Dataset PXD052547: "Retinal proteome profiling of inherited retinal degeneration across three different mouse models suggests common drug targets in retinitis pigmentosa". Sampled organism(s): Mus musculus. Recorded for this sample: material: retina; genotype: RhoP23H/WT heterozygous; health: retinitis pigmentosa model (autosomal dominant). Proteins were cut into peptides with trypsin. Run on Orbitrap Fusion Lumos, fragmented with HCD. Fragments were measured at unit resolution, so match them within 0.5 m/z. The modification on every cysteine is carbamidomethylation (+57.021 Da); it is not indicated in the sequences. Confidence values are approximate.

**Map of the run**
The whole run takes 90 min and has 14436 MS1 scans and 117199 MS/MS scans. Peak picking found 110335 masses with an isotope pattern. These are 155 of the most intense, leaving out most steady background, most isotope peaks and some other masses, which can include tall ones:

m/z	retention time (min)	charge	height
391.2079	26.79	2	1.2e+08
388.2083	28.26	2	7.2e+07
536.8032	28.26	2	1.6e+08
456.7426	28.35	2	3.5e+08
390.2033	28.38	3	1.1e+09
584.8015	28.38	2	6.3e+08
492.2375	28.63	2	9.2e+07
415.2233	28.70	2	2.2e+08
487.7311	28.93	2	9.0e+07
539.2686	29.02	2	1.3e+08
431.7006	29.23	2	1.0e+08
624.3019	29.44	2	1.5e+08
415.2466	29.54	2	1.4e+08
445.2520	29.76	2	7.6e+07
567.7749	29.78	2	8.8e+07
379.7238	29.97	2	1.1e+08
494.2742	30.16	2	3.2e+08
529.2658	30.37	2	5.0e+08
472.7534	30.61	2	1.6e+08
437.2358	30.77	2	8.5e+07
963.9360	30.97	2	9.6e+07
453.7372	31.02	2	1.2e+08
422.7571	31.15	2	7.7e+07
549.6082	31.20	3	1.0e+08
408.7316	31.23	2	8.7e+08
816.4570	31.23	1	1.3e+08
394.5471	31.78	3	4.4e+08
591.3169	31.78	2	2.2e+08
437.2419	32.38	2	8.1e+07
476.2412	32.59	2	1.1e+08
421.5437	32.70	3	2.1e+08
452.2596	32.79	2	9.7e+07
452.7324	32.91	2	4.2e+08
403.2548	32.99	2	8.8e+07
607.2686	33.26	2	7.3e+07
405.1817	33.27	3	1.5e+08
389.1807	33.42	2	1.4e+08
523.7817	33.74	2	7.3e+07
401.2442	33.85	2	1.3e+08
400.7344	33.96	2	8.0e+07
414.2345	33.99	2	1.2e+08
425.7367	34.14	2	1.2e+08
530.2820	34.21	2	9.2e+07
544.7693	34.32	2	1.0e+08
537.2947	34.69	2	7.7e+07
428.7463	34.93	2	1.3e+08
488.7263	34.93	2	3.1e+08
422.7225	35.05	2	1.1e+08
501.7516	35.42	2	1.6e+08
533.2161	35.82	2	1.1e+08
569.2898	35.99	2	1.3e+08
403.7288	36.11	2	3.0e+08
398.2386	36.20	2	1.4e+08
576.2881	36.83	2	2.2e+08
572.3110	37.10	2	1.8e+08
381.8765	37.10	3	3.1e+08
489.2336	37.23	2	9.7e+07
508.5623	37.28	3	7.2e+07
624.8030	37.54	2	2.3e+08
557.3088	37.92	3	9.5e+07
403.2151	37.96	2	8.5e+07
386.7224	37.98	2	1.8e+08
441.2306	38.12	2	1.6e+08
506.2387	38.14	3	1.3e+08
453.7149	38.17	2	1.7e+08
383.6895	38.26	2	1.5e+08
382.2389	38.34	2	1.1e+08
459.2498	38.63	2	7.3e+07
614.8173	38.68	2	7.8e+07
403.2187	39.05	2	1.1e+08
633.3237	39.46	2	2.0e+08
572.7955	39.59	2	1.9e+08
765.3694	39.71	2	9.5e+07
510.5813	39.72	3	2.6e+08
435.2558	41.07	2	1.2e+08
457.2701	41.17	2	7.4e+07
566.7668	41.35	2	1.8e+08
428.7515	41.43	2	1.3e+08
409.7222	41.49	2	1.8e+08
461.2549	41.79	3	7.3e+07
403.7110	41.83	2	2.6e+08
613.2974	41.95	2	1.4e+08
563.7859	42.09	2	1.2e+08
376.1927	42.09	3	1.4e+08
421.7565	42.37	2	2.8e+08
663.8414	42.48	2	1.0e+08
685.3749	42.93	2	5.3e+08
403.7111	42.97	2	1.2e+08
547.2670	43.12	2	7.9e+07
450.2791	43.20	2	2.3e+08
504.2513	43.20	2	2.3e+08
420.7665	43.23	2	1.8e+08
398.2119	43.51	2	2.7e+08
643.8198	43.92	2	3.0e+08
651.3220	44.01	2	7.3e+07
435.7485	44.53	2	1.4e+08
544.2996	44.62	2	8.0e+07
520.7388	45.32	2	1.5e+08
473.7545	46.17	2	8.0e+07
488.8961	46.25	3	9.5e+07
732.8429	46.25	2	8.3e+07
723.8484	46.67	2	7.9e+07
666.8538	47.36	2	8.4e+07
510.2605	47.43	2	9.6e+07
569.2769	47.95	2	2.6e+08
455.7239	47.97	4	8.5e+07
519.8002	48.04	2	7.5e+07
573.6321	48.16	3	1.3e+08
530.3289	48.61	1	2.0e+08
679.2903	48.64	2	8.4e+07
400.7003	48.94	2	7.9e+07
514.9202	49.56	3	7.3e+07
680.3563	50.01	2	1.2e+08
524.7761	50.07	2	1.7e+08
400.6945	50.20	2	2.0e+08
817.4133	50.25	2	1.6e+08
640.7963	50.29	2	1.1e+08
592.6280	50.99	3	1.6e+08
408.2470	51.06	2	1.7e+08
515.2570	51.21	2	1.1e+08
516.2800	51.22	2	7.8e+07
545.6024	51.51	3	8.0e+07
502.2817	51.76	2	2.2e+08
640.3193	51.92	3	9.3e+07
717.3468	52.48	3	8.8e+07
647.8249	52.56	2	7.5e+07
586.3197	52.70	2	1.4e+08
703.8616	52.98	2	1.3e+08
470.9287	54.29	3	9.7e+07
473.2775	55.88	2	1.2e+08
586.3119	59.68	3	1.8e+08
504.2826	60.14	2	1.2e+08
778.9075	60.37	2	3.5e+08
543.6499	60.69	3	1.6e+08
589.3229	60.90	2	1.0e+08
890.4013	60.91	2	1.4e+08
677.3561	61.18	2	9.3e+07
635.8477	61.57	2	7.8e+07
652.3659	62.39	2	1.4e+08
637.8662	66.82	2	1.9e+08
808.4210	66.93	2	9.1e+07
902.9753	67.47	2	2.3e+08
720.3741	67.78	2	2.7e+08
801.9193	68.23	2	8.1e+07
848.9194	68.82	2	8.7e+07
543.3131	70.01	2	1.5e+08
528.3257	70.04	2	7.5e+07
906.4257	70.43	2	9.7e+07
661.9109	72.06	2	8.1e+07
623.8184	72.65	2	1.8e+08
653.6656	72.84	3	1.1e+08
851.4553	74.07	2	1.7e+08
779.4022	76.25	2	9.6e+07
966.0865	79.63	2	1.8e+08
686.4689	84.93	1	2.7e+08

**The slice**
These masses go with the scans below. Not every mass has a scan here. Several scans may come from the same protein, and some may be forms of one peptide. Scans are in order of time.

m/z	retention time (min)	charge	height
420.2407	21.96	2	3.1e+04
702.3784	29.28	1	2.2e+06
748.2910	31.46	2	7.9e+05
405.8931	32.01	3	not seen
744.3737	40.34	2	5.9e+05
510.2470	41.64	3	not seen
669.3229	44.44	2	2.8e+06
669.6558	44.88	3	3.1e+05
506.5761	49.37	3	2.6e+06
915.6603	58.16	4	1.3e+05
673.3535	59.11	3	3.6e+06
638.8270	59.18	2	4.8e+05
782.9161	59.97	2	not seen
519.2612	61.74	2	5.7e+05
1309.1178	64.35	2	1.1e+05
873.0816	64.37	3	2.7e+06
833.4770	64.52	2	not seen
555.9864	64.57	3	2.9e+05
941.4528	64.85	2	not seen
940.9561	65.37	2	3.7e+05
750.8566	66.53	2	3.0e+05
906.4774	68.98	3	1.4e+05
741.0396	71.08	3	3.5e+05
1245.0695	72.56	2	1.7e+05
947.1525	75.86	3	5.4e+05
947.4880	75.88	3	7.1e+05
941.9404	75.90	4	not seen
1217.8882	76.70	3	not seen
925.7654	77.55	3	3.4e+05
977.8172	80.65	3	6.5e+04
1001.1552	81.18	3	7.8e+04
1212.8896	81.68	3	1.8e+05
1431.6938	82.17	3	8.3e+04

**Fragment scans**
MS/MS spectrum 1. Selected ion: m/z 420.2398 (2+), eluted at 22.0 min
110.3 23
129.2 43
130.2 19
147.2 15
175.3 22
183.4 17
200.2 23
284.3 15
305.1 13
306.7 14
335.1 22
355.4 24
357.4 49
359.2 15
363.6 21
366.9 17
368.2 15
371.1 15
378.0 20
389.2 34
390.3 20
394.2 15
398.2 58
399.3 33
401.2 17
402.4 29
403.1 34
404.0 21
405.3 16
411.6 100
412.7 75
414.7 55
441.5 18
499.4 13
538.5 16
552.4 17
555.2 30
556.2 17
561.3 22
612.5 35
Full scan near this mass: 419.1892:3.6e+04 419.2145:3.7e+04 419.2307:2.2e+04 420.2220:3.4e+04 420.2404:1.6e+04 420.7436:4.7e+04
Peak labels:
| m/z | ion |
|---|---|
| 147.2 | y(1) |
| 284.3 | y(2) |
| 398.2 | y(3) |
| 499.4 | y(4) |
| 612.5 | y(5) |
| 306.7 | y(5)++ |
| 129.2 | y(1)-H2O |
| 200.2 | a(2) |
| 411.6 | precursor-H2O++ |
Sequences that fit:
1. QVITNHK (probable)

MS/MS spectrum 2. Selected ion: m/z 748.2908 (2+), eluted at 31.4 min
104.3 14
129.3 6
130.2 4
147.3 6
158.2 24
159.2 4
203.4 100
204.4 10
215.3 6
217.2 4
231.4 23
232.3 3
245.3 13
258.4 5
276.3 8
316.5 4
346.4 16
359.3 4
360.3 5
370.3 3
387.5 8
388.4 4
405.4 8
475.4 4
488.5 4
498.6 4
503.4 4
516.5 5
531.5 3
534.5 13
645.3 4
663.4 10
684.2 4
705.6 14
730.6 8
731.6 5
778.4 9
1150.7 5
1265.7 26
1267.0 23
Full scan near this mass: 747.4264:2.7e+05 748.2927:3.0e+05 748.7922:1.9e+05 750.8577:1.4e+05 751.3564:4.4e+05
Peak labels:
| m/z | ion |
|---|---|
| 147.3 | y(1) |
| 276.3 | y(2) |
| 405.4 | y(3) |
| 534.5 | y(4) |
| 663.4 | y(5) |
| 778.4 | y(6) |
| 1150.7 | y(9) |
| 1265.7 | y(10) |
| 231.4 | b(2) |
| 346.4 | b(3) |
| 475.4 | b(4) |
| 129.3 | y(1)-H2O |
| 258.4 | y(2)-H2O |
| 516.5 | y(4)-H2O |
| 203.4 | a(2) |
Sequences that fit:
1. MVDEDQDEEEEK (secure)

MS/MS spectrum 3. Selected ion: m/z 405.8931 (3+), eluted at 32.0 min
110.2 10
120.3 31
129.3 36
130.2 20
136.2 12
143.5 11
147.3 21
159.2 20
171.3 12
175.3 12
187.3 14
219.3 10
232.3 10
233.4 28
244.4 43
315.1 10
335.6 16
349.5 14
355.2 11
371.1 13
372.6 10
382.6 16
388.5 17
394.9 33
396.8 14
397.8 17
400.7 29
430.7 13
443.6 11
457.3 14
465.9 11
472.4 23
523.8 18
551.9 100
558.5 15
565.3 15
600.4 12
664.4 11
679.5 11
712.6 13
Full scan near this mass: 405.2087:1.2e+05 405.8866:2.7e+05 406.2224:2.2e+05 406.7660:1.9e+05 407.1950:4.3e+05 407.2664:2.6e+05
Peak labels:
| m/z | ion |
|---|---|
| 175.3 | y(1) |
| 472.4 | y(4) |
| 600.4 | y(5) |
| 394.9 | y(7)++ |
| 430.7 | y(8)++ |
| 465.9 | y(9)++ |
| 523.8 | y(10)++ |
| 349.5 | y(10)+++ |
| 551.9 | y(11)++ |
| 171.3 | b(2) |
| 372.6 | b(8)++ |
Sequences that fit:
1. LGDAASTKPSIR (secure)

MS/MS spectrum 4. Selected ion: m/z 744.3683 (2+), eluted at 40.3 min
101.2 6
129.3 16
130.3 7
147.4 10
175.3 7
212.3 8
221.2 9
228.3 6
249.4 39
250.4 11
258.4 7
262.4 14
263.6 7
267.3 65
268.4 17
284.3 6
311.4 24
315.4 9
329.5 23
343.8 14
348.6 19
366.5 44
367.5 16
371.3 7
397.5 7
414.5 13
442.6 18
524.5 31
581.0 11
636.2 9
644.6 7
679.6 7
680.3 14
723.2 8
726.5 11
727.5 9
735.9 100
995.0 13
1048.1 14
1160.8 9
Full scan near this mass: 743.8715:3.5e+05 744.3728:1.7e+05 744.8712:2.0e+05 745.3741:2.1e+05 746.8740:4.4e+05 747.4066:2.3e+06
Peak labels: nothing assigned
Sequences that fit: unidentified

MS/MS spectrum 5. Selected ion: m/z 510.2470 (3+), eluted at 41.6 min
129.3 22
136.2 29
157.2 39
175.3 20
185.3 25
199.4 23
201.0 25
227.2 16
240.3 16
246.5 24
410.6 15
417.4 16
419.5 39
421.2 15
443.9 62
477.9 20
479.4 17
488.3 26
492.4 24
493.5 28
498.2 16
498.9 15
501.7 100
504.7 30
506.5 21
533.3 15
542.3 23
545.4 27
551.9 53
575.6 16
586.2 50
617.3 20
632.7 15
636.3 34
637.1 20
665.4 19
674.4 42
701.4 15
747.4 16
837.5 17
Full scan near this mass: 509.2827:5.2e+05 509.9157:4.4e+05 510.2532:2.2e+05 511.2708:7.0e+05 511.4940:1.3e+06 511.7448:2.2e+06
Peak labels:
| m/z | ion |
|---|---|
| 175.3 | y(1) |
| 421.2 | y(7)++ |
| 477.9 | y(8)++ |
| 542.3 | y(9)++ |
| 586.2 | y(10)++ |
| 636.3 | y(11)++ |
| 488.3 | b(9)++ |
| 665.4 | y(5)-H2O |
| 479.4 | b(9)-H2O++ |
| 504.7 | precursor-H2O+++ |
Sequences that fit:
1. EQTSELASELQ(+0.98)HR (probable)

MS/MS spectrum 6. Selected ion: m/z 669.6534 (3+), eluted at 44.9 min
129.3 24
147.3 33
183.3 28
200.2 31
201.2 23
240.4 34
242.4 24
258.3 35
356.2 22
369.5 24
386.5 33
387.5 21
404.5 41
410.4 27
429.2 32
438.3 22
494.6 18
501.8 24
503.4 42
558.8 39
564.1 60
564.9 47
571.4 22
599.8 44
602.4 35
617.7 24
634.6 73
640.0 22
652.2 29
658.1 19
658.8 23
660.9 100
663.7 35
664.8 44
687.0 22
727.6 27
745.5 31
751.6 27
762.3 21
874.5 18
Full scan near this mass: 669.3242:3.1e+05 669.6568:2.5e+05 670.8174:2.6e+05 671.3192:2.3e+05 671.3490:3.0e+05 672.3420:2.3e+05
Peak labels:
| m/z | ion |
|---|---|
| 147.3 | y(1) |
| 404.5 | y(3) |
| 503.4 | y(4) |
| 634.6 | y(5) |
| 571.4 | b(5) |
| 745.5 | b(7) |
| 874.5 | b(8) |
| 494.6 | b(9)++ |
| 687.0 | b(12)++ |
| 258.3 | y(2)-NH3 |
| 727.6 | b(7)-H2O |
| 242.4 | a(2) |
| 129.3 | a(1) or y(1)-H2O |
| 663.7 | precursor-H2O+++ |
Sequences that fit:
1. RLDGESSELQEQMVEQK at M+1 (uncertain)
2. RLDGESSELQ(+0.98)EQMVEQK (outside chance)

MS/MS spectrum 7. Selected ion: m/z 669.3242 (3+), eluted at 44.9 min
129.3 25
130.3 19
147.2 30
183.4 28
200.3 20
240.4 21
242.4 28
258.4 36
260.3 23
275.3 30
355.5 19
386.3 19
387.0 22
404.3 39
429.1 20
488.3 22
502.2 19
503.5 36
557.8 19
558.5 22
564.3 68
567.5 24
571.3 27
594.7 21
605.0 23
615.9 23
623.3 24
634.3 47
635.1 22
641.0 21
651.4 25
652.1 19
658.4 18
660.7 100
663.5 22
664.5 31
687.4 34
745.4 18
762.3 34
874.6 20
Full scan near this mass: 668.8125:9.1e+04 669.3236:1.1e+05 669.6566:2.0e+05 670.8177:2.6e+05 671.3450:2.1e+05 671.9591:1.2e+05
Peak labels:
| m/z | ion |
|---|---|
| 147.2 | y(1) |
| 275.3 | y(2) |
| 404.3 | y(3) |
| 503.5 | y(4) |
| 634.3 | y(5) |
| 762.3 | y(6) |
| 571.3 | b(5) |
| 658.4 | b(6) |
| 745.4 | b(7) |
| 386.3 | y(3)-H2O |
| 129.3 | a(1) or y(1)-H2O |
| 874.6 | b(8) or y(7)-NH3 |
| 663.5 | precursor-H2O+++ |
Sequences that fit:
1. RLDGESSELQEQMVEQK (secure)

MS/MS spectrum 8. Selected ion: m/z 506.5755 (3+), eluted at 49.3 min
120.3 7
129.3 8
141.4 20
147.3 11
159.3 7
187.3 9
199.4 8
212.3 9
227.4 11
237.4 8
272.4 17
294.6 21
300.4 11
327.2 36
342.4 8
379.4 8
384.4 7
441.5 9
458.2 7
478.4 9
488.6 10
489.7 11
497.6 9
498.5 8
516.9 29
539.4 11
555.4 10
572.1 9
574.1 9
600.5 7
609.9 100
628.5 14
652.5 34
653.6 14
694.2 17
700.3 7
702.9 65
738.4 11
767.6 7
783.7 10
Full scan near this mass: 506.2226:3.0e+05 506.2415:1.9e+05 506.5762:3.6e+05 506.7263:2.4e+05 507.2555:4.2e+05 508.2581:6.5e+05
Peak labels:
| m/z | ion |
|---|---|
| 147.3 | y(1) |
| 441.5 | y(3) |
| 555.4 | y(5) |
| 572.1 | y(10)++ |
| 600.5 | y(11)++ |
| 129.3 | y(1)-H2O |
Sequences that fit:
1. ETSGLM(+15.99)LDVGGYMK at M+1 (probable)
2. ETSGLMLDVGGYM(+15.99)K at M+1 (outside chance)
Same sequence; the site is what is uncertain.

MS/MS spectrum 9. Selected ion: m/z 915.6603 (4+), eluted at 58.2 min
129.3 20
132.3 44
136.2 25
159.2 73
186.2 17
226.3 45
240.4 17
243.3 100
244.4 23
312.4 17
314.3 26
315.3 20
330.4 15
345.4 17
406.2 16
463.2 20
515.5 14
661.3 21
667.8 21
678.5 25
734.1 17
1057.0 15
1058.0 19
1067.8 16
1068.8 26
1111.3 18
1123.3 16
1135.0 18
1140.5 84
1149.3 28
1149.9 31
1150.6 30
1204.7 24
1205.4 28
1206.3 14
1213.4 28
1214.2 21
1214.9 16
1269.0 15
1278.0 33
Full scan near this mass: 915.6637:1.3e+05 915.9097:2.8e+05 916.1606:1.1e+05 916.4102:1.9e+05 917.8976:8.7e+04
Peak labels:
| m/z | ion |
|---|---|
| 1149.3 | y(18)++ |
| 1213.4 | y(19)++ |
| 1067.8 | y(25)+++ |
| 243.3 | b(2) |
| 515.5 | b(5) |
| 678.5 | b(6) |
| 661.3 | b(6)-NH3 |
| 1140.5 | y(18)-H2O++ or y(18)-NH3++ |
| 136.2 | immonium Y |
| 159.2 | immonium W |
Sequences that fit:
1. NQSQGYNQWQQGQFWGQKPWSQHYHQGYY at M+1 (uncertain)
2. NQSQGYNQWQQGQFWGQKPWSQHYHQ(+0.98)GYY (outside chance)
3. NQSQGYNQWQQGQFWGQKPWSQ(+0.98)HYHQGYY (outside chance)

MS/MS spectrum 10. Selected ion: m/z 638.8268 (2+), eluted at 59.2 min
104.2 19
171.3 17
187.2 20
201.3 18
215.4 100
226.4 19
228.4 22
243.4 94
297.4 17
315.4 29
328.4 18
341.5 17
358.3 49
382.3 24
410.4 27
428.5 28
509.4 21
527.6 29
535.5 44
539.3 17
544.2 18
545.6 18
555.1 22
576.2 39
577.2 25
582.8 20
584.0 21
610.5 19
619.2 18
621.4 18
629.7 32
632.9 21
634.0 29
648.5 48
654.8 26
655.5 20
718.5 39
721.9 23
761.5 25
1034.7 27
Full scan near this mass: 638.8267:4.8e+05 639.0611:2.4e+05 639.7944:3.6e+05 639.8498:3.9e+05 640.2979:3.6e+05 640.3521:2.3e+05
Peak labels:
| m/z | ion |
|---|---|
| 535.5 | y(4) |
| 648.5 | y(5) |
| 761.5 | y(6) |
| 1034.7 | y(9) |
| 243.4 | b(2) |
| 358.3 | b(3) |
| 215.4 | a(2) |
Sequences that fit:
1. LEDASILCLDK (secure)

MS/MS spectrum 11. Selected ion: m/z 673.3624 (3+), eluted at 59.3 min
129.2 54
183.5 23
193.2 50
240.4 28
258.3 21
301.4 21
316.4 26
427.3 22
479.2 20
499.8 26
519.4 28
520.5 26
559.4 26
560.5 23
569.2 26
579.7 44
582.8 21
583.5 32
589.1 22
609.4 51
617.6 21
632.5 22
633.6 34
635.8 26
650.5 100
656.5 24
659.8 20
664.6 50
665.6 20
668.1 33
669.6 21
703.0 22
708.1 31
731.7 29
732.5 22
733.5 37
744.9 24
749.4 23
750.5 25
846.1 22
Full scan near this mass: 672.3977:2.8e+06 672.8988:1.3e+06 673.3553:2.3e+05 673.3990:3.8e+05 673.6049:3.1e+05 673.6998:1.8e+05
Peak labels: nothing assigned
Sequences that fit: no confident match

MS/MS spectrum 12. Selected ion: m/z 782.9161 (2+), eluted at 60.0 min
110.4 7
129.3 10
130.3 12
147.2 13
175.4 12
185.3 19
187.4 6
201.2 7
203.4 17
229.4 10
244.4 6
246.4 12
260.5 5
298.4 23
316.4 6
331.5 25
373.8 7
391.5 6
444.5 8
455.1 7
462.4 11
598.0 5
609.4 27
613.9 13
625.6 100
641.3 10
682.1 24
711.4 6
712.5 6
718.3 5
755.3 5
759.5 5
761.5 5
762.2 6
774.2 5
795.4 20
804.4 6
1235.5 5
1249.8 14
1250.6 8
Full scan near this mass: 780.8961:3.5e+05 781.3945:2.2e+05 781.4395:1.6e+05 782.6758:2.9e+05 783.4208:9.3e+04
Peak labels:
| m/z | ion |
|---|---|
| 147.2 | y(1) |
| 260.5 | y(2) |
| 759.5 | y(6) |
| 1249.8 | y(10) |
| 625.6 | y(10)++ |
| 682.1 | y(11)++ |
| 203.4 | b(2) |
| 316.4 | b(3) |
| 129.3 | y(1)-H2O |
| 130.3 | y(1)-NH3 |
| 185.3 | b(2)-H2O |
| 298.4 | b(3)-H2O |
| 175.4 | a(2) |
| 774.2 | precursor-H2O++ |
Sequences that fit:
1. TTLPMFDKEELLK (probable)

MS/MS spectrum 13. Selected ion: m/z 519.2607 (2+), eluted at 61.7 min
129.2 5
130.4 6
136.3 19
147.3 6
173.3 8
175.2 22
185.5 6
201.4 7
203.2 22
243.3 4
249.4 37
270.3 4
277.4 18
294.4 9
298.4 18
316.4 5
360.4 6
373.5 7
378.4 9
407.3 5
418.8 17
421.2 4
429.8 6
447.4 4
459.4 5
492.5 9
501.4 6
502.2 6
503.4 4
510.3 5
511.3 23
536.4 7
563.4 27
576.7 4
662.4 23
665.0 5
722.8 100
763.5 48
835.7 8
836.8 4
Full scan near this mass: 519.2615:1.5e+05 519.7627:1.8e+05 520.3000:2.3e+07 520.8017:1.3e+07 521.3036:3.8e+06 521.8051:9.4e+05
Peak labels:
| m/z | ion |
|---|---|
| 147.3 | y(1) |
| 294.4 | y(2) |
| 536.4 | y(4) |
| 722.8 | y(6) |
| 835.7 | y(7) |
| 203.2 | b(2) |
| 316.4 | b(3) |
| 373.5 | b(4) |
| 129.2 | y(1)-H2O |
| 130.4 | y(1)-NH3 |
| 277.4 | y(2)-NH3 |
| 298.4 | b(3)-H2O |
| 175.2 | a(2) |
| 836.8 | y(7) 13C |
Sequences that fit:
1. DSLGEELFK (secure)

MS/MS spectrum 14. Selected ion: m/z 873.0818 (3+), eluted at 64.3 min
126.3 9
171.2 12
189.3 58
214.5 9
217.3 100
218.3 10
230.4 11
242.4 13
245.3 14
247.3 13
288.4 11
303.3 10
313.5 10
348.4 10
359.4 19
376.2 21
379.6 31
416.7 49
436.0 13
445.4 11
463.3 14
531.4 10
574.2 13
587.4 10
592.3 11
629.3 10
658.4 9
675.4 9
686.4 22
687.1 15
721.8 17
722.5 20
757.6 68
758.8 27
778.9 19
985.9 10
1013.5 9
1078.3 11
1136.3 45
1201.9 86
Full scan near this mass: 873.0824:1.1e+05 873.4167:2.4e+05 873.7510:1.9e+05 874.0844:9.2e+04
Peak labels:
| m/z | ion |
|---|---|
| 303.3 | y(2) |
| 531.4 | y(4) |
| 757.6 | y(6) |
| 379.6 | y(6)++ |
| 436.0 | y(7)++ |
| 686.4 | y(12)++ |
| 721.8 | y(13)++ |
| 778.9 | y(14)++ |
| 1013.5 | y(18)++ |
| 1078.3 | y(19)++ |
| 217.3 | b(2) |
| 348.4 | b(3) |
| 463.3 | b(4) |
| 592.3 | b(5) |
| 675.4 | b(6)-H2O |
| 189.3 | a(2) |
| 416.7 | y(3) or b(11)+++ |
| 758.8 | y(6) 13C |
Sequences that fit:
1. SEMDETQIQLAGDDVDLPEDLRK (secure)

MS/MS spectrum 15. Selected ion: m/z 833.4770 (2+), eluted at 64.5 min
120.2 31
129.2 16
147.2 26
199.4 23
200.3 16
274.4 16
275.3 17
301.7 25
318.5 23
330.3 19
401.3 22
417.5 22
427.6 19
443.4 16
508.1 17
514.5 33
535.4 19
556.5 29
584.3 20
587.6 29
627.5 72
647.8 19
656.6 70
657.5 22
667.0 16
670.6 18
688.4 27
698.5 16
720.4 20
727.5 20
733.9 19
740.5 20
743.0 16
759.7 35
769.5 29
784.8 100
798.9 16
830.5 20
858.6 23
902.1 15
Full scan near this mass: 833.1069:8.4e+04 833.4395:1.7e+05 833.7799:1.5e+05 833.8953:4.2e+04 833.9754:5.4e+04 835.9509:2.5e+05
Peak labels:
| m/z | ion |
|---|---|
| 147.2 | y(1) |
| 656.6 | y(6) |
| 727.5 | y(7) |
| 784.8 | y(8) |
| 427.6 | b(4) |
| 556.5 | b(5) |
| 627.5 | b(6) |
| 740.5 | b(7) |
| 129.2 | y(1)-H2O |
| 443.4 | y(4)-NH3 |
| 199.4 | a(2) |
| 657.5 | y(6) 13C |
Sequences that fit:
1. IIAEEAIAAGAPVEALK (secure)

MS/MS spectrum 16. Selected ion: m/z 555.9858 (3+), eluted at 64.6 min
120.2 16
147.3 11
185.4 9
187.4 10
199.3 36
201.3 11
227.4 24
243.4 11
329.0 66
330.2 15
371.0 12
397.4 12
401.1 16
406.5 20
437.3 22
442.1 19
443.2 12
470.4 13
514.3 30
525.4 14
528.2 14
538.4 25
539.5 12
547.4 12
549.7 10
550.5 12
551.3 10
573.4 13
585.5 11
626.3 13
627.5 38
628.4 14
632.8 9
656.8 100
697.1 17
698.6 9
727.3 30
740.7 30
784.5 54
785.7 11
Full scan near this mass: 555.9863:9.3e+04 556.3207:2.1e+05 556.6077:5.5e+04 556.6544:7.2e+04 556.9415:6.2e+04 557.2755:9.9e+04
The same neutral mass as scan 15, at another charge and at about the same time. Recurring here: that scan's b(6), b(7), y(1), y(6), y(7) and y(8).
Peak labels:
| m/z | ion |
|---|---|
| 147.3 | y(1) |
| 656.8 | y(6) |
| 329.0 | y(6)++ |
| 727.3 | y(7) |
| 784.5 | y(8) |
| 227.4 | b(2) |
| 627.5 | b(6) |
| 740.7 | b(7) |
| 406.5 | b(8)++ |
| 442.1 | b(9)++ |
| 470.4 | b(10)++ |
| 243.4 | y(2)-NH3 |
| 538.4 | b(5)-H2O |
| 397.4 | b(8)-H2O++ |
| 199.3 | a(2) |
| 550.5 | precursor-H2O+++ |
| 539.5 | b(5)-H2O 13C |
| 628.4 | b(6) 13C |
| 785.7 | y(8) 13C |
Sequences that fit:
1. IIAEEAIAAGAPVEALK (probable)

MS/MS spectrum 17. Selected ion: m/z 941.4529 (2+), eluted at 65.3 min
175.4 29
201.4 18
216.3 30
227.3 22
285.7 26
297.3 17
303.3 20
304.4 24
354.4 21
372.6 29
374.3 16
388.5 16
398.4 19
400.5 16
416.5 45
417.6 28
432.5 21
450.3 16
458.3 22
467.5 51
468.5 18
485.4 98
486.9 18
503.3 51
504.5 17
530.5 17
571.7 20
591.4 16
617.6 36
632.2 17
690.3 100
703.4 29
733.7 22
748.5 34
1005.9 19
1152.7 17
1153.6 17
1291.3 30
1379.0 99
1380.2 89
Peak labels:
| m/z | ion |
|---|---|
| 175.4 | y(1) |
| 304.4 | y(2) |
| 530.5 | y(4) |
| 617.6 | y(5) |
| 748.5 | y(6) |
| 1005.9 | y(8) |
| 1152.7 | y(9) |
| 1379.0 | y(11) |
| 690.3 | y(11)++ |
| 733.7 | y(12)++ |
| 201.4 | b(2) |
| 416.5 | b(4) |
| 503.3 | b(5) |
| 400.5 | y(3)-NH3 |
| 297.3 | b(3)-H2O |
| 398.4 | b(4)-H2O |
| 485.4 | b(5)-H2O |
| 388.5 | a(4) |
| 504.5 | b(5) 13C |
| 1380.2 | y(11) 13C |
Sequences that fit:
1. LSNTSPEFQEMSLLER at M+1 (favoured)
2. LSNTSPEFQ(+0.98)EMSLLER (outside chance)

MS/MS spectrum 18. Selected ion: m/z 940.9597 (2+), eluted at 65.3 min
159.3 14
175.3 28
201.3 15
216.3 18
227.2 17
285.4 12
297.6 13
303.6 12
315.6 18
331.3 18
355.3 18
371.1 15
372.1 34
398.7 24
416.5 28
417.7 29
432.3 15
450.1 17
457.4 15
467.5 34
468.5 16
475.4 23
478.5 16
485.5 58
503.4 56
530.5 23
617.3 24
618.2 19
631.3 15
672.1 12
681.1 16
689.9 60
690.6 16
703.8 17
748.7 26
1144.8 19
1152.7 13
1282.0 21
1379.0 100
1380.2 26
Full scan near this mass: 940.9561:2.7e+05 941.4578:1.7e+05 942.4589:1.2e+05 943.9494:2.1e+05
Peak labels:
| m/z | ion |
|---|---|
| 175.3 | y(1) |
| 417.7 | y(3) |
| 530.5 | y(4) |
| 748.7 | y(6) |
| 1152.7 | y(9) |
| 1282.0 | y(10) |
| 1379.0 | y(11) |
| 689.9 | y(11)++ |
| 201.3 | b(2) |
| 315.6 | b(3) |
| 416.5 | b(4) |
| 503.4 | b(5) |
| 681.1 | y(11)-H2O++ |
| 485.5 | b(5)-H2O |
| 475.4 | a(5) |
Sequences that fit:
1. LSNTSPEFQEMSLLER (secure)

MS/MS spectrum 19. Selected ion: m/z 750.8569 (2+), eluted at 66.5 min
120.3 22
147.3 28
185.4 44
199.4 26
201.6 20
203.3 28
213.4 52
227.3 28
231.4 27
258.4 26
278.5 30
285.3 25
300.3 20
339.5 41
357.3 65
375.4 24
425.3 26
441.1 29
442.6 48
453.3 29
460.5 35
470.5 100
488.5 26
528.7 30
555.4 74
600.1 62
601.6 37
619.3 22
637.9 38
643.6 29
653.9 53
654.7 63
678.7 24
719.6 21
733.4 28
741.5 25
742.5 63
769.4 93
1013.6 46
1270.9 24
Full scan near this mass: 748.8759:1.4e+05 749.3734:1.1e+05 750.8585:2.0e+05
Peak labels:
| m/z | ion |
|---|---|
| 147.3 | y(1) |
| 278.5 | y(2) |
| 441.1 | y(3) |
| 555.4 | y(5) |
| 654.7 | y(6) |
| 769.4 | y(7) |
| 1013.6 | y(9) |
| 1270.9 | y(12) |
| 231.4 | b(2) |
| 375.4 | b(4) |
| 488.5 | b(5) |
| 619.3 | b(6) |
| 300.3 | b(3)-H2O |
| 357.3 | b(4)-H2O |
| 203.3 | a(2) |
Sequences that fit:
1. ETSGLMLDVGGYMK (secure)

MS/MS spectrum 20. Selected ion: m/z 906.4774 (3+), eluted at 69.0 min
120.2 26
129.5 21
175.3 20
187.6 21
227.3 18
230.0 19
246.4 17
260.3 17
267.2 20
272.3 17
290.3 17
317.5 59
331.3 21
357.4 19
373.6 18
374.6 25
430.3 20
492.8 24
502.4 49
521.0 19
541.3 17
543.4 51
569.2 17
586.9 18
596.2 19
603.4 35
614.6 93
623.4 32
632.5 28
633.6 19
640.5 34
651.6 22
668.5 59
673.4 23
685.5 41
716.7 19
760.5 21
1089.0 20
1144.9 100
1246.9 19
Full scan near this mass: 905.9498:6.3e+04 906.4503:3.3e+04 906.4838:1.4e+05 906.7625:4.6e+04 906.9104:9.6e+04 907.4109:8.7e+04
Peak labels:
| m/z | ion |
|---|---|
| 175.3 | y(1) |
| 246.4 | y(2) |
| 317.5 | y(3) |
| 430.3 | y(4) |
| 543.4 | y(5) |
| 272.3 | y(5)++ |
| 685.5 | y(7) |
| 651.6 | y(12)++ |
| 623.4 | b(13)++ |
| 673.4 | b(14)++ |
| 668.5 | y(7)-NH3 |
| 614.6 | y(6) or b(6) |
| 120.2 | immonium F |
Sequences that fit:
1. KLASLTPGFSGADVANVCNEAALIAAR at M+1 (probable)

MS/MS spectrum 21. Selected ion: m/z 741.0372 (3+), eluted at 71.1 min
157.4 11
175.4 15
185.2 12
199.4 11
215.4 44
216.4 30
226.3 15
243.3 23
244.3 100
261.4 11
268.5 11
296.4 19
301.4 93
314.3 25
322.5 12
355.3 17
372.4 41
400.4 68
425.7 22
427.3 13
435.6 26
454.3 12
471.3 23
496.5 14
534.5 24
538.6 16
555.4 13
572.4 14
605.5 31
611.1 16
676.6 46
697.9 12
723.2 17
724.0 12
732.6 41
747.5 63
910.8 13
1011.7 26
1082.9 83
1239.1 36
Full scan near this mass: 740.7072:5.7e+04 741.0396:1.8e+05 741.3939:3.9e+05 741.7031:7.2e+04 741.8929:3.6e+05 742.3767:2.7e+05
Peak labels: nothing assigned
Sequences that fit: no reliable match

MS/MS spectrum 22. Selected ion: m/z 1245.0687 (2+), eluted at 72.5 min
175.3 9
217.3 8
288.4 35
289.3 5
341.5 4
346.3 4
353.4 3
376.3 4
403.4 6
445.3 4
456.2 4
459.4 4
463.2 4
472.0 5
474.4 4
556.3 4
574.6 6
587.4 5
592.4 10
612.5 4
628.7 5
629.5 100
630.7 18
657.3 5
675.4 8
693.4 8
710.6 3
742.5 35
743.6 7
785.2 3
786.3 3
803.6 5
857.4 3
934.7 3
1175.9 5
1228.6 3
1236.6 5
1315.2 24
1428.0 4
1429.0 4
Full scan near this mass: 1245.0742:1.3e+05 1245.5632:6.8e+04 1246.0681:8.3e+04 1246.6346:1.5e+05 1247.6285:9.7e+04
Relative to scan 14, the neutral mass is about 128.10 Da lighter. Shared peaks include that scan's b(2), b(4) and b(5). Shifted by that mass: that scan's y(2) to 175.3 (y(1) here), y(4) to 403.4 (y(3) here), y(6) to 629.5 (y(5) here).
Peak labels:
| m/z | ion |
|---|---|
| 175.3 | y(1) |
| 288.4 | y(2) |
| 403.4 | y(3) |
| 629.5 | y(5) |
| 742.5 | y(6) |
| 1428.0 | y(13) |
| 217.3 | b(2) |
| 463.2 | b(4) |
| 592.4 | b(5) |
| 693.4 | b(6) |
| 934.7 | b(8) |
| 1175.9 | b(10) |
| 612.5 | y(5)-NH3 |
| 445.3 | b(4)-H2O |
| 675.4 | b(6)-H2O |
| 803.6 | b(7)-H2O |
| 1228.6 | b(11)-H2O |
| 630.7 | y(5) 13C |
| 743.6 | y(6) 13C |
Sequences that fit:
1. SEMDETQIQLAGDDVDLPEDLR (secure)

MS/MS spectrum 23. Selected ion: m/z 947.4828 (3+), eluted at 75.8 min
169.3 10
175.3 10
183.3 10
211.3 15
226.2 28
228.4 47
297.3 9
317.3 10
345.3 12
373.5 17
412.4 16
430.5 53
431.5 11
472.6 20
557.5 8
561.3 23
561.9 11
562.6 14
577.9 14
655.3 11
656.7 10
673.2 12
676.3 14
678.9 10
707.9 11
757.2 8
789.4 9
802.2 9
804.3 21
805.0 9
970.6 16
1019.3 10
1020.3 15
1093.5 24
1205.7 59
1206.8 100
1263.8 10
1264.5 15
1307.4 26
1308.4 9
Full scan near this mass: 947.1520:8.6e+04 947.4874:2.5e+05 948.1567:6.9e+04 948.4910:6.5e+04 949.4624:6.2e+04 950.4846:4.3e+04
Peak labels:
| m/z | ion |
|---|---|
| 561.3 | y(4) |
| 676.3 | y(5) |
| 789.4 | y(6) |
| 577.9 | y(9)++ |
| 678.9 | y(11)++ |
| 757.2 | y(13)++ |
| 970.6 | y(17)++ |
| 1020.3 | y(18)++ |
| 1093.5 | y(19)++ |
| 1205.7 | y(21)++ |
| 1263.8 | y(22)++ |
| 1307.4 | y(23)++ |
| 655.3 | b(6) |
Sequences that fit:
1. LNSDPQFVLAQN(+0.98)VGTTHDLLDICLR (uncertain)
2. LNSDPQFVLAQ(+0.98)NVGTTHDLLDICLR (outside chance)
Same sequence; the site is what is uncertain.

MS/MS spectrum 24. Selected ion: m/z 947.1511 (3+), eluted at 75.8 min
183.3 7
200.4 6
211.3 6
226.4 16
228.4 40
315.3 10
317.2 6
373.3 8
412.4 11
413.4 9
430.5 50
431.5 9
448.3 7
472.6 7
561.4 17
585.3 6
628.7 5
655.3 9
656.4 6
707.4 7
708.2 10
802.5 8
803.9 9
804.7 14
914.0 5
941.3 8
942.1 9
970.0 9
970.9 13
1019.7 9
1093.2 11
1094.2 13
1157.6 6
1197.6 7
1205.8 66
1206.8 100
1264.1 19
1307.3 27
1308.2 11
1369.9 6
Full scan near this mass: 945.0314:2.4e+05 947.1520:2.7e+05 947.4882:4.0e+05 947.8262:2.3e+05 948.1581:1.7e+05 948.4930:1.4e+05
Peak labels:
| m/z | ion |
|---|---|
| 448.3 | y(3) |
| 561.4 | y(4) |
| 628.7 | y(10)++ |
| 707.4 | y(12)++ |
| 1019.7 | y(18)++ |
| 1093.2 | y(19)++ |
| 1205.8 | y(21)++ |
| 228.4 | b(2) |
| 315.3 | b(3) |
| 655.3 | b(6) |
| 802.5 | b(7) |
| 211.3 | b(2)-NH3 |
| 412.4 | b(4)-H2O |
| 200.4 | a(2) |
| 430.5 | b(4) or y(3)-H2O |
| 941.3 | precursor-H2O+++ |
Sequences that fit:
1. LNSDPQFVLAQNVGTTHDLLDICLR (probable)

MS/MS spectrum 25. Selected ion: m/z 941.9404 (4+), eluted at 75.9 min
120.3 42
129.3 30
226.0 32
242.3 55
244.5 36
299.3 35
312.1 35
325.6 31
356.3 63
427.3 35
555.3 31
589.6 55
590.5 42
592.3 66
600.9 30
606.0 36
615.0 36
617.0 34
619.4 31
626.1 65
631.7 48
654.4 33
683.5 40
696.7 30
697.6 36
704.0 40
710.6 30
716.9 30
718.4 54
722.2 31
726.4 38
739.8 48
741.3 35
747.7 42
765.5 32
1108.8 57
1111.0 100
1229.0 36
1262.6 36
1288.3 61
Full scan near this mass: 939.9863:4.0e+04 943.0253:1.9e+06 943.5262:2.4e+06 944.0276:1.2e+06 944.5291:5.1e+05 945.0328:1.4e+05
Peak labels:
| m/z | ion |
|---|---|
| 589.6 | y(5) |
| 718.4 | b(6) |
| 739.8 | b(12)++ |
| 1111.0 | b(19)++ |
| 1288.3 | b(22)++ |
| 129.3 | y(1)-H2O |
| 242.3 | y(2)-H2O or b(2)-H2O |
Sequences that fit:
1. KMVDEDQ(+0.98)DEEEEKDSILGQLQNLQNMDLDTIK (outside chance)
2. KMVDEDQDEEEEKDSILGQ(+0.98)LQNLQNMDLDTIK (outside chance)
3. KMVDEDQDEEEEKDSILGQLQNLQNMDLDTIK at M+1 (outside chance)
4. KMVDEDQDEEEEKDSILGQLQN(+0.98)LQNMDLDTIK (outside chance)

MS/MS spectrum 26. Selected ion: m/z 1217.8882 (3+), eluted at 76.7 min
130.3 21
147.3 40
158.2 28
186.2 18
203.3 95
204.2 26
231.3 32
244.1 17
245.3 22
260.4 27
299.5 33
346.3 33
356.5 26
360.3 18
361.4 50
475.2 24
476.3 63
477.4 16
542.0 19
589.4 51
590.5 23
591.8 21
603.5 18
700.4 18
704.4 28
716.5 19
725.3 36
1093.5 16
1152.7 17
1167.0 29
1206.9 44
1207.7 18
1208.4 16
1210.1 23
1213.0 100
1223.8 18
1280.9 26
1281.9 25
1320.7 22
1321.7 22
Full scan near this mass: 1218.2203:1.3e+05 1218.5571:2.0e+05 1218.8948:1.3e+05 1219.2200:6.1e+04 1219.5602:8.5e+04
Against scan 2, the neutral mass is about 2156.08 Da heavier. Shared peaks include scan 2's b(2), b(3), b(4) and y(1).
Peak labels:
| m/z | ion |
|---|---|
| 147.3 | y(1) |
| 260.4 | y(2) |
| 361.4 | y(3) |
| 476.3 | y(4) |
| 589.4 | y(5) |
| 704.4 | y(6) |
| 1093.5 | y(9) |
| 1206.9 | y(10) |
| 1320.7 | y(11) |
| 725.3 | y(12)++ |
| 231.3 | b(2) |
| 346.3 | b(3) |
| 475.2 | b(4) |
| 1223.8 | b(21)++ |
| 130.3 | y(1)-NH3 |
| 700.4 | b(6)-H2O |
| 203.3 | a(2) |
| 477.4 | y(4) 13C |
| 1321.7 | y(11) 13C |
Sequences that fit:
1. MVDEDQDEEEEKDSILGQLQNLQNM(+15.99)DLDTIK (secure)

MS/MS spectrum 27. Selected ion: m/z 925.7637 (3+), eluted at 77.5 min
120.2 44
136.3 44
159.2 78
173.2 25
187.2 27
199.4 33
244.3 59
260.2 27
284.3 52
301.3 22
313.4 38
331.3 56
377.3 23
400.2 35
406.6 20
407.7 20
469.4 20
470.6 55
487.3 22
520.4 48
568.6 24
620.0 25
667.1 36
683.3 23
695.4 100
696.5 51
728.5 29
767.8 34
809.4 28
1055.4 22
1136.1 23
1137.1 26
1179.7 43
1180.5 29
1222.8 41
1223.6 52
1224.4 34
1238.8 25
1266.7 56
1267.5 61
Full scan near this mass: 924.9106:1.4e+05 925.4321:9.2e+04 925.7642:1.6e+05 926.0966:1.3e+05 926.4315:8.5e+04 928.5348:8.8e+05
Peak labels:
| m/z | ion |
|---|---|
| 284.3 | y(2) |
| 470.6 | y(4) |
| 695.4 | y(6) |
| 809.4 | y(7) |
| 728.5 | y(12)++ |
| 1222.8 | y(20)++ |
| 244.3 | b(3) |
| 331.3 | b(4) |
| 313.4 | b(4)-H2O |
| 487.3 | b(6)-H2O |
| 120.2 | immonium F |
| 136.3 | immonium Y |
| 159.2 | immonium W |
| 696.5 | y(6) 13C |
Sequences that fit:
1. SGVSSSYVEEMYFAWLENPQSVHK at M+1 (uncertain)
2. SGVSSSYVEEMYFAWLEN(+0.98)PQSVHK (outside chance)
3. SGVSSSYVEEMYFAWLENPQ(+0.98)SVHK (outside chance)

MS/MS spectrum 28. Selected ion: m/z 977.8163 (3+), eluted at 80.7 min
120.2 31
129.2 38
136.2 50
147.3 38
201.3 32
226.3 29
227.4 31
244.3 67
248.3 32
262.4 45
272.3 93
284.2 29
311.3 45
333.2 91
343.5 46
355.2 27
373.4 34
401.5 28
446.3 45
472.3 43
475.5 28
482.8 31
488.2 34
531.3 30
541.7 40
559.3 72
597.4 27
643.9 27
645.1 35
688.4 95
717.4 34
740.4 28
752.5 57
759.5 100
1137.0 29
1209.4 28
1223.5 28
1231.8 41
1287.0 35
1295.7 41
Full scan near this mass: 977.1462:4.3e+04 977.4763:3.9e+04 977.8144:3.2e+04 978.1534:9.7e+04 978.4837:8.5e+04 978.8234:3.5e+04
Peak labels:
| m/z | ion |
|---|---|
| 147.3 | y(1) |
| 262.4 | y(2) |
| 333.2 | y(3) |
| 446.3 | y(4) |
| 559.3 | y(5) |
| 688.4 | y(6) |
| 759.5 | y(7) |
| 643.9 | y(12)++ |
| 717.4 | y(13)++ |
| 645.1 | y(17)+++ |
| 272.3 | b(3) |
| 472.3 | b(5) |
| 129.2 | y(1)-H2O |
| 244.3 | a(3) |
| 120.2 | immonium F |
Sequences that fit:
1. GDVAEGDLIEHFSQFGAVEK(+43.01)AEIIADK (probable)

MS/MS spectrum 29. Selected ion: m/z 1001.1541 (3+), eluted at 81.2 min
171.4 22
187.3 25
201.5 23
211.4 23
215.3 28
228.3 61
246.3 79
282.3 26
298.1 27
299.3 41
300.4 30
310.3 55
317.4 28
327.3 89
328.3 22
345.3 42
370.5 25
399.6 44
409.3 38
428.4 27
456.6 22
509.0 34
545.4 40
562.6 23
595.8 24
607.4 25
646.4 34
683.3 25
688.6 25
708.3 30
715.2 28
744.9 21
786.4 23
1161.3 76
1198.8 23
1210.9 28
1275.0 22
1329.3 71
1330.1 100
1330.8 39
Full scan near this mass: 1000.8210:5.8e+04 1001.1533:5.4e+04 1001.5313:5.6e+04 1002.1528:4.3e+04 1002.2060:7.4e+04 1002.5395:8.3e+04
Peak labels:
| m/z | ion |
|---|---|
| 399.6 | y(3) |
| 562.6 | y(4) |
| 246.3 | b(3) |
| 345.3 | b(4) |
| 545.4 | y(4)-NH3 |
| 228.3 | b(3)-H2O |
| 327.3 | b(4)-H2O |
| 317.4 | a(4) |
Sequences that fit:
1. SGTVPTPLVVGLGAACELAQQEMEYDHK at M+1 (uncertain)

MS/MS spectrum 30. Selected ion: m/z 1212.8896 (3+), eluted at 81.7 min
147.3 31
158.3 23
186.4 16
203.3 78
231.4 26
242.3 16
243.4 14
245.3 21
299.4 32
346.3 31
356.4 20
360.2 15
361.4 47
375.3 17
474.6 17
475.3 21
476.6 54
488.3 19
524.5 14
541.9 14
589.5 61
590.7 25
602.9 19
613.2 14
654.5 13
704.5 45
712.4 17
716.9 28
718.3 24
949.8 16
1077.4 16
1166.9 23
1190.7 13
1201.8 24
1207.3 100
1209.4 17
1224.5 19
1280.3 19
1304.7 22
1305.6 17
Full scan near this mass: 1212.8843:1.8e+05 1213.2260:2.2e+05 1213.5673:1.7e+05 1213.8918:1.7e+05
Peak labels:
| m/z | ion |
|---|---|
| 147.3 | y(1) |
| 361.4 | y(3) |
| 476.6 | y(4) |
| 589.5 | y(5) |
| 704.5 | y(6) |
| 1190.7 | y(10) |
| 1304.7 | y(11) |
| 716.9 | y(12)++ |
| 231.4 | b(2) |
| 346.3 | b(3) |
| 475.3 | b(4) |
| 718.3 | b(6) |
| 1166.9 | b(20)++ |
| 1280.3 | b(22)++ |
| 242.3 | y(2)-H2O |
| 203.3 | a(2) |
| 590.7 | y(5) 13C |
| 1305.6 | y(11) 13C |
Sequences that fit:
1. MVDEDQDEEEEKDSILGQLQNLQNMDLDTIK at M+1 (favoured)
2. MVDEDQDEEEEKDSILGQ(+0.98)LQNLQNMDLDTIK (outside chance)
3. MVDEDQDEEEEKDSILGQLQN(+0.98)LQNMDLDTIK (outside chance)
4. MVDEDQDEEEEKDSILGQLQ(+0.98)NLQNMDLDTIK (outside chance)

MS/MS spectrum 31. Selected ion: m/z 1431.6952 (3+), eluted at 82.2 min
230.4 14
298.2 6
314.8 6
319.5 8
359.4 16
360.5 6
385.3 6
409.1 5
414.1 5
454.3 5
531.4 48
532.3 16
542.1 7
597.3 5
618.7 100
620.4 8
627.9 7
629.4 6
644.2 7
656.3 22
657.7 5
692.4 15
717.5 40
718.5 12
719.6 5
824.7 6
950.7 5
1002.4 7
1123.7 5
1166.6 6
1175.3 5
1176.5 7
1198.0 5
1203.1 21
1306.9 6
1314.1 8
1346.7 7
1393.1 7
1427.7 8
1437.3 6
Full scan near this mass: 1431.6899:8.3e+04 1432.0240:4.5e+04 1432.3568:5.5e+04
Peak labels:
| m/z | ion |
|---|---|
| 319.5 | y(3) |
| 531.4 | y(5) |
| 618.7 | y(6) |
| 717.5 | y(7) |
| 409.1 | y(8)++ |
| 1203.1 | y(12) |
| 230.4 | b(2) |
| 359.4 | b(3) |
| 656.3 | b(6) |
| 950.7 | b(17)++ |
| 1175.3 | b(21)++ |
| 532.3 | y(5) 13C |
| 718.5 | y(7) 13C |
Sequences that fit:
1. TQEPAEPQKDELLGFTDQSFSPEDAESLSVLSVVSPDTAK at M+1 (probable)

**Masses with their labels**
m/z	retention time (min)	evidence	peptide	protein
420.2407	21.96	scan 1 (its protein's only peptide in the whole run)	QVITNHK	Med25 (rests on one peptide)
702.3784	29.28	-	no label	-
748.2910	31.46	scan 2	MVDEDQDEEEEK	Cplx4
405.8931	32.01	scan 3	LGDAASTKPSIR	Ccdc85c
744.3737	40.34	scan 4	no label	-
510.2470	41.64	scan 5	EQTSELASELQ(+0.98)HR	Gripap1
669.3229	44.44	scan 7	RLDGESSELQEQMVEQK	Myh14
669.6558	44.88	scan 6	RLDGESSELQEQMVEQK at M+1 (modification uncertain)	Myh14
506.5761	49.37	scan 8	ETSGLM(+15.99)LDVGGYMK at M+1 (site uncertain)	Lhpp
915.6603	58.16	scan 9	NQSQGYNQWQQGQFWGQKPWSQHYHQGYY at M+1 (only a guess)	Hnrnpu, if the peptide is right
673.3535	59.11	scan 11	no label	-
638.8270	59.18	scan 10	LEDASILCLDK	Gucy1a1
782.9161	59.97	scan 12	TTLPMFDKEELLK	Bcat1
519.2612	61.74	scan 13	DSLGEELFK	Gucy1a1
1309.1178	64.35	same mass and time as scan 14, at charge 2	SEMDETQIQLAGDDVDLPEDLRK	Cplx4
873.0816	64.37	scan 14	SEMDETQIQLAGDDVDLPEDLRK	Cplx4
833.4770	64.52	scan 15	IIAEEAIAAGAPVEALK	Gucy1a1
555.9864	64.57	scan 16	IIAEEAIAAGAPVEALK	Gucy1a1
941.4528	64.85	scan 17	LSNTSPEFQEMSLLER at M+1 (modification uncertain)	Sacm1l
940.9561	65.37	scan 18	LSNTSPEFQEMSLLER	Sacm1l
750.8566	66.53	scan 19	ETSGLMLDVGGYMK	Lhpp
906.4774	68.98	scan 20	KLASLTPGFSGADVANVCNEAALIAAR at M+1	Afg3l2
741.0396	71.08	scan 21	no label	-
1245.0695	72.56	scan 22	SEMDETQIQLAGDDVDLPEDLR	Cplx4
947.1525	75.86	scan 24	LNSDPQFVLAQNVGTTHDLLDICLR	Blmh
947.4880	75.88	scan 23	LNSDPQFVLAQN(+0.98)VGTTHDLLDICLR (uncertain)	Blmh, if the peptide is right
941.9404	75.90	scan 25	KMVDEDQ(+0.98)DEEEEKDSILGQLQNLQNMDLDTIK (only a guess)	Cplx4, if the peptide is right
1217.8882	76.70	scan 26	MVDEDQDEEEEKDSILGQLQNLQNM(+15.99)DLDTIK	Cplx4
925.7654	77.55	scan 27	SGVSSSYVEEMYFAWLENPQSVHK at M+1 (only a guess)	Ogdhl, if the peptide is right
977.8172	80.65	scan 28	GDVAEGDLIEHFSQFGAVEK(+43.01)AEIIADK	Hnrnpa0
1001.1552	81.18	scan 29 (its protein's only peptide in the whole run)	SGTVPTPLVVGLGAACELAQQEMEYDHK at M+1 (uncertain)	Nfs1, if the peptide is right (rests on one peptide)
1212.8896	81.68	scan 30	MVDEDQDEEEEKDSILGQLQNLQNMDLDTIK at M+1 (modification uncertain)	Cplx4
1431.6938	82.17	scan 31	TQEPAEPQKDELLGFTDQSFSPEDAESLSVLSVVSPDTAK at M+1	Map1a

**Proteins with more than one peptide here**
- Scans 2, 14, 22, 26 and 30: 4 peptides of Complexin-4 (Cplx4, Q80WM3). These scans cover residues 86-139 of its 160 residues. Scan 25 may belong here too.
- Scans 10, 13, 15 and 16: 3 peptides of Guanylate cyclase soluble subunit alpha-1 (Gucy1a1, Q9ERL9). These scans cover residues 117-142 and 185-195 of its 691 residues.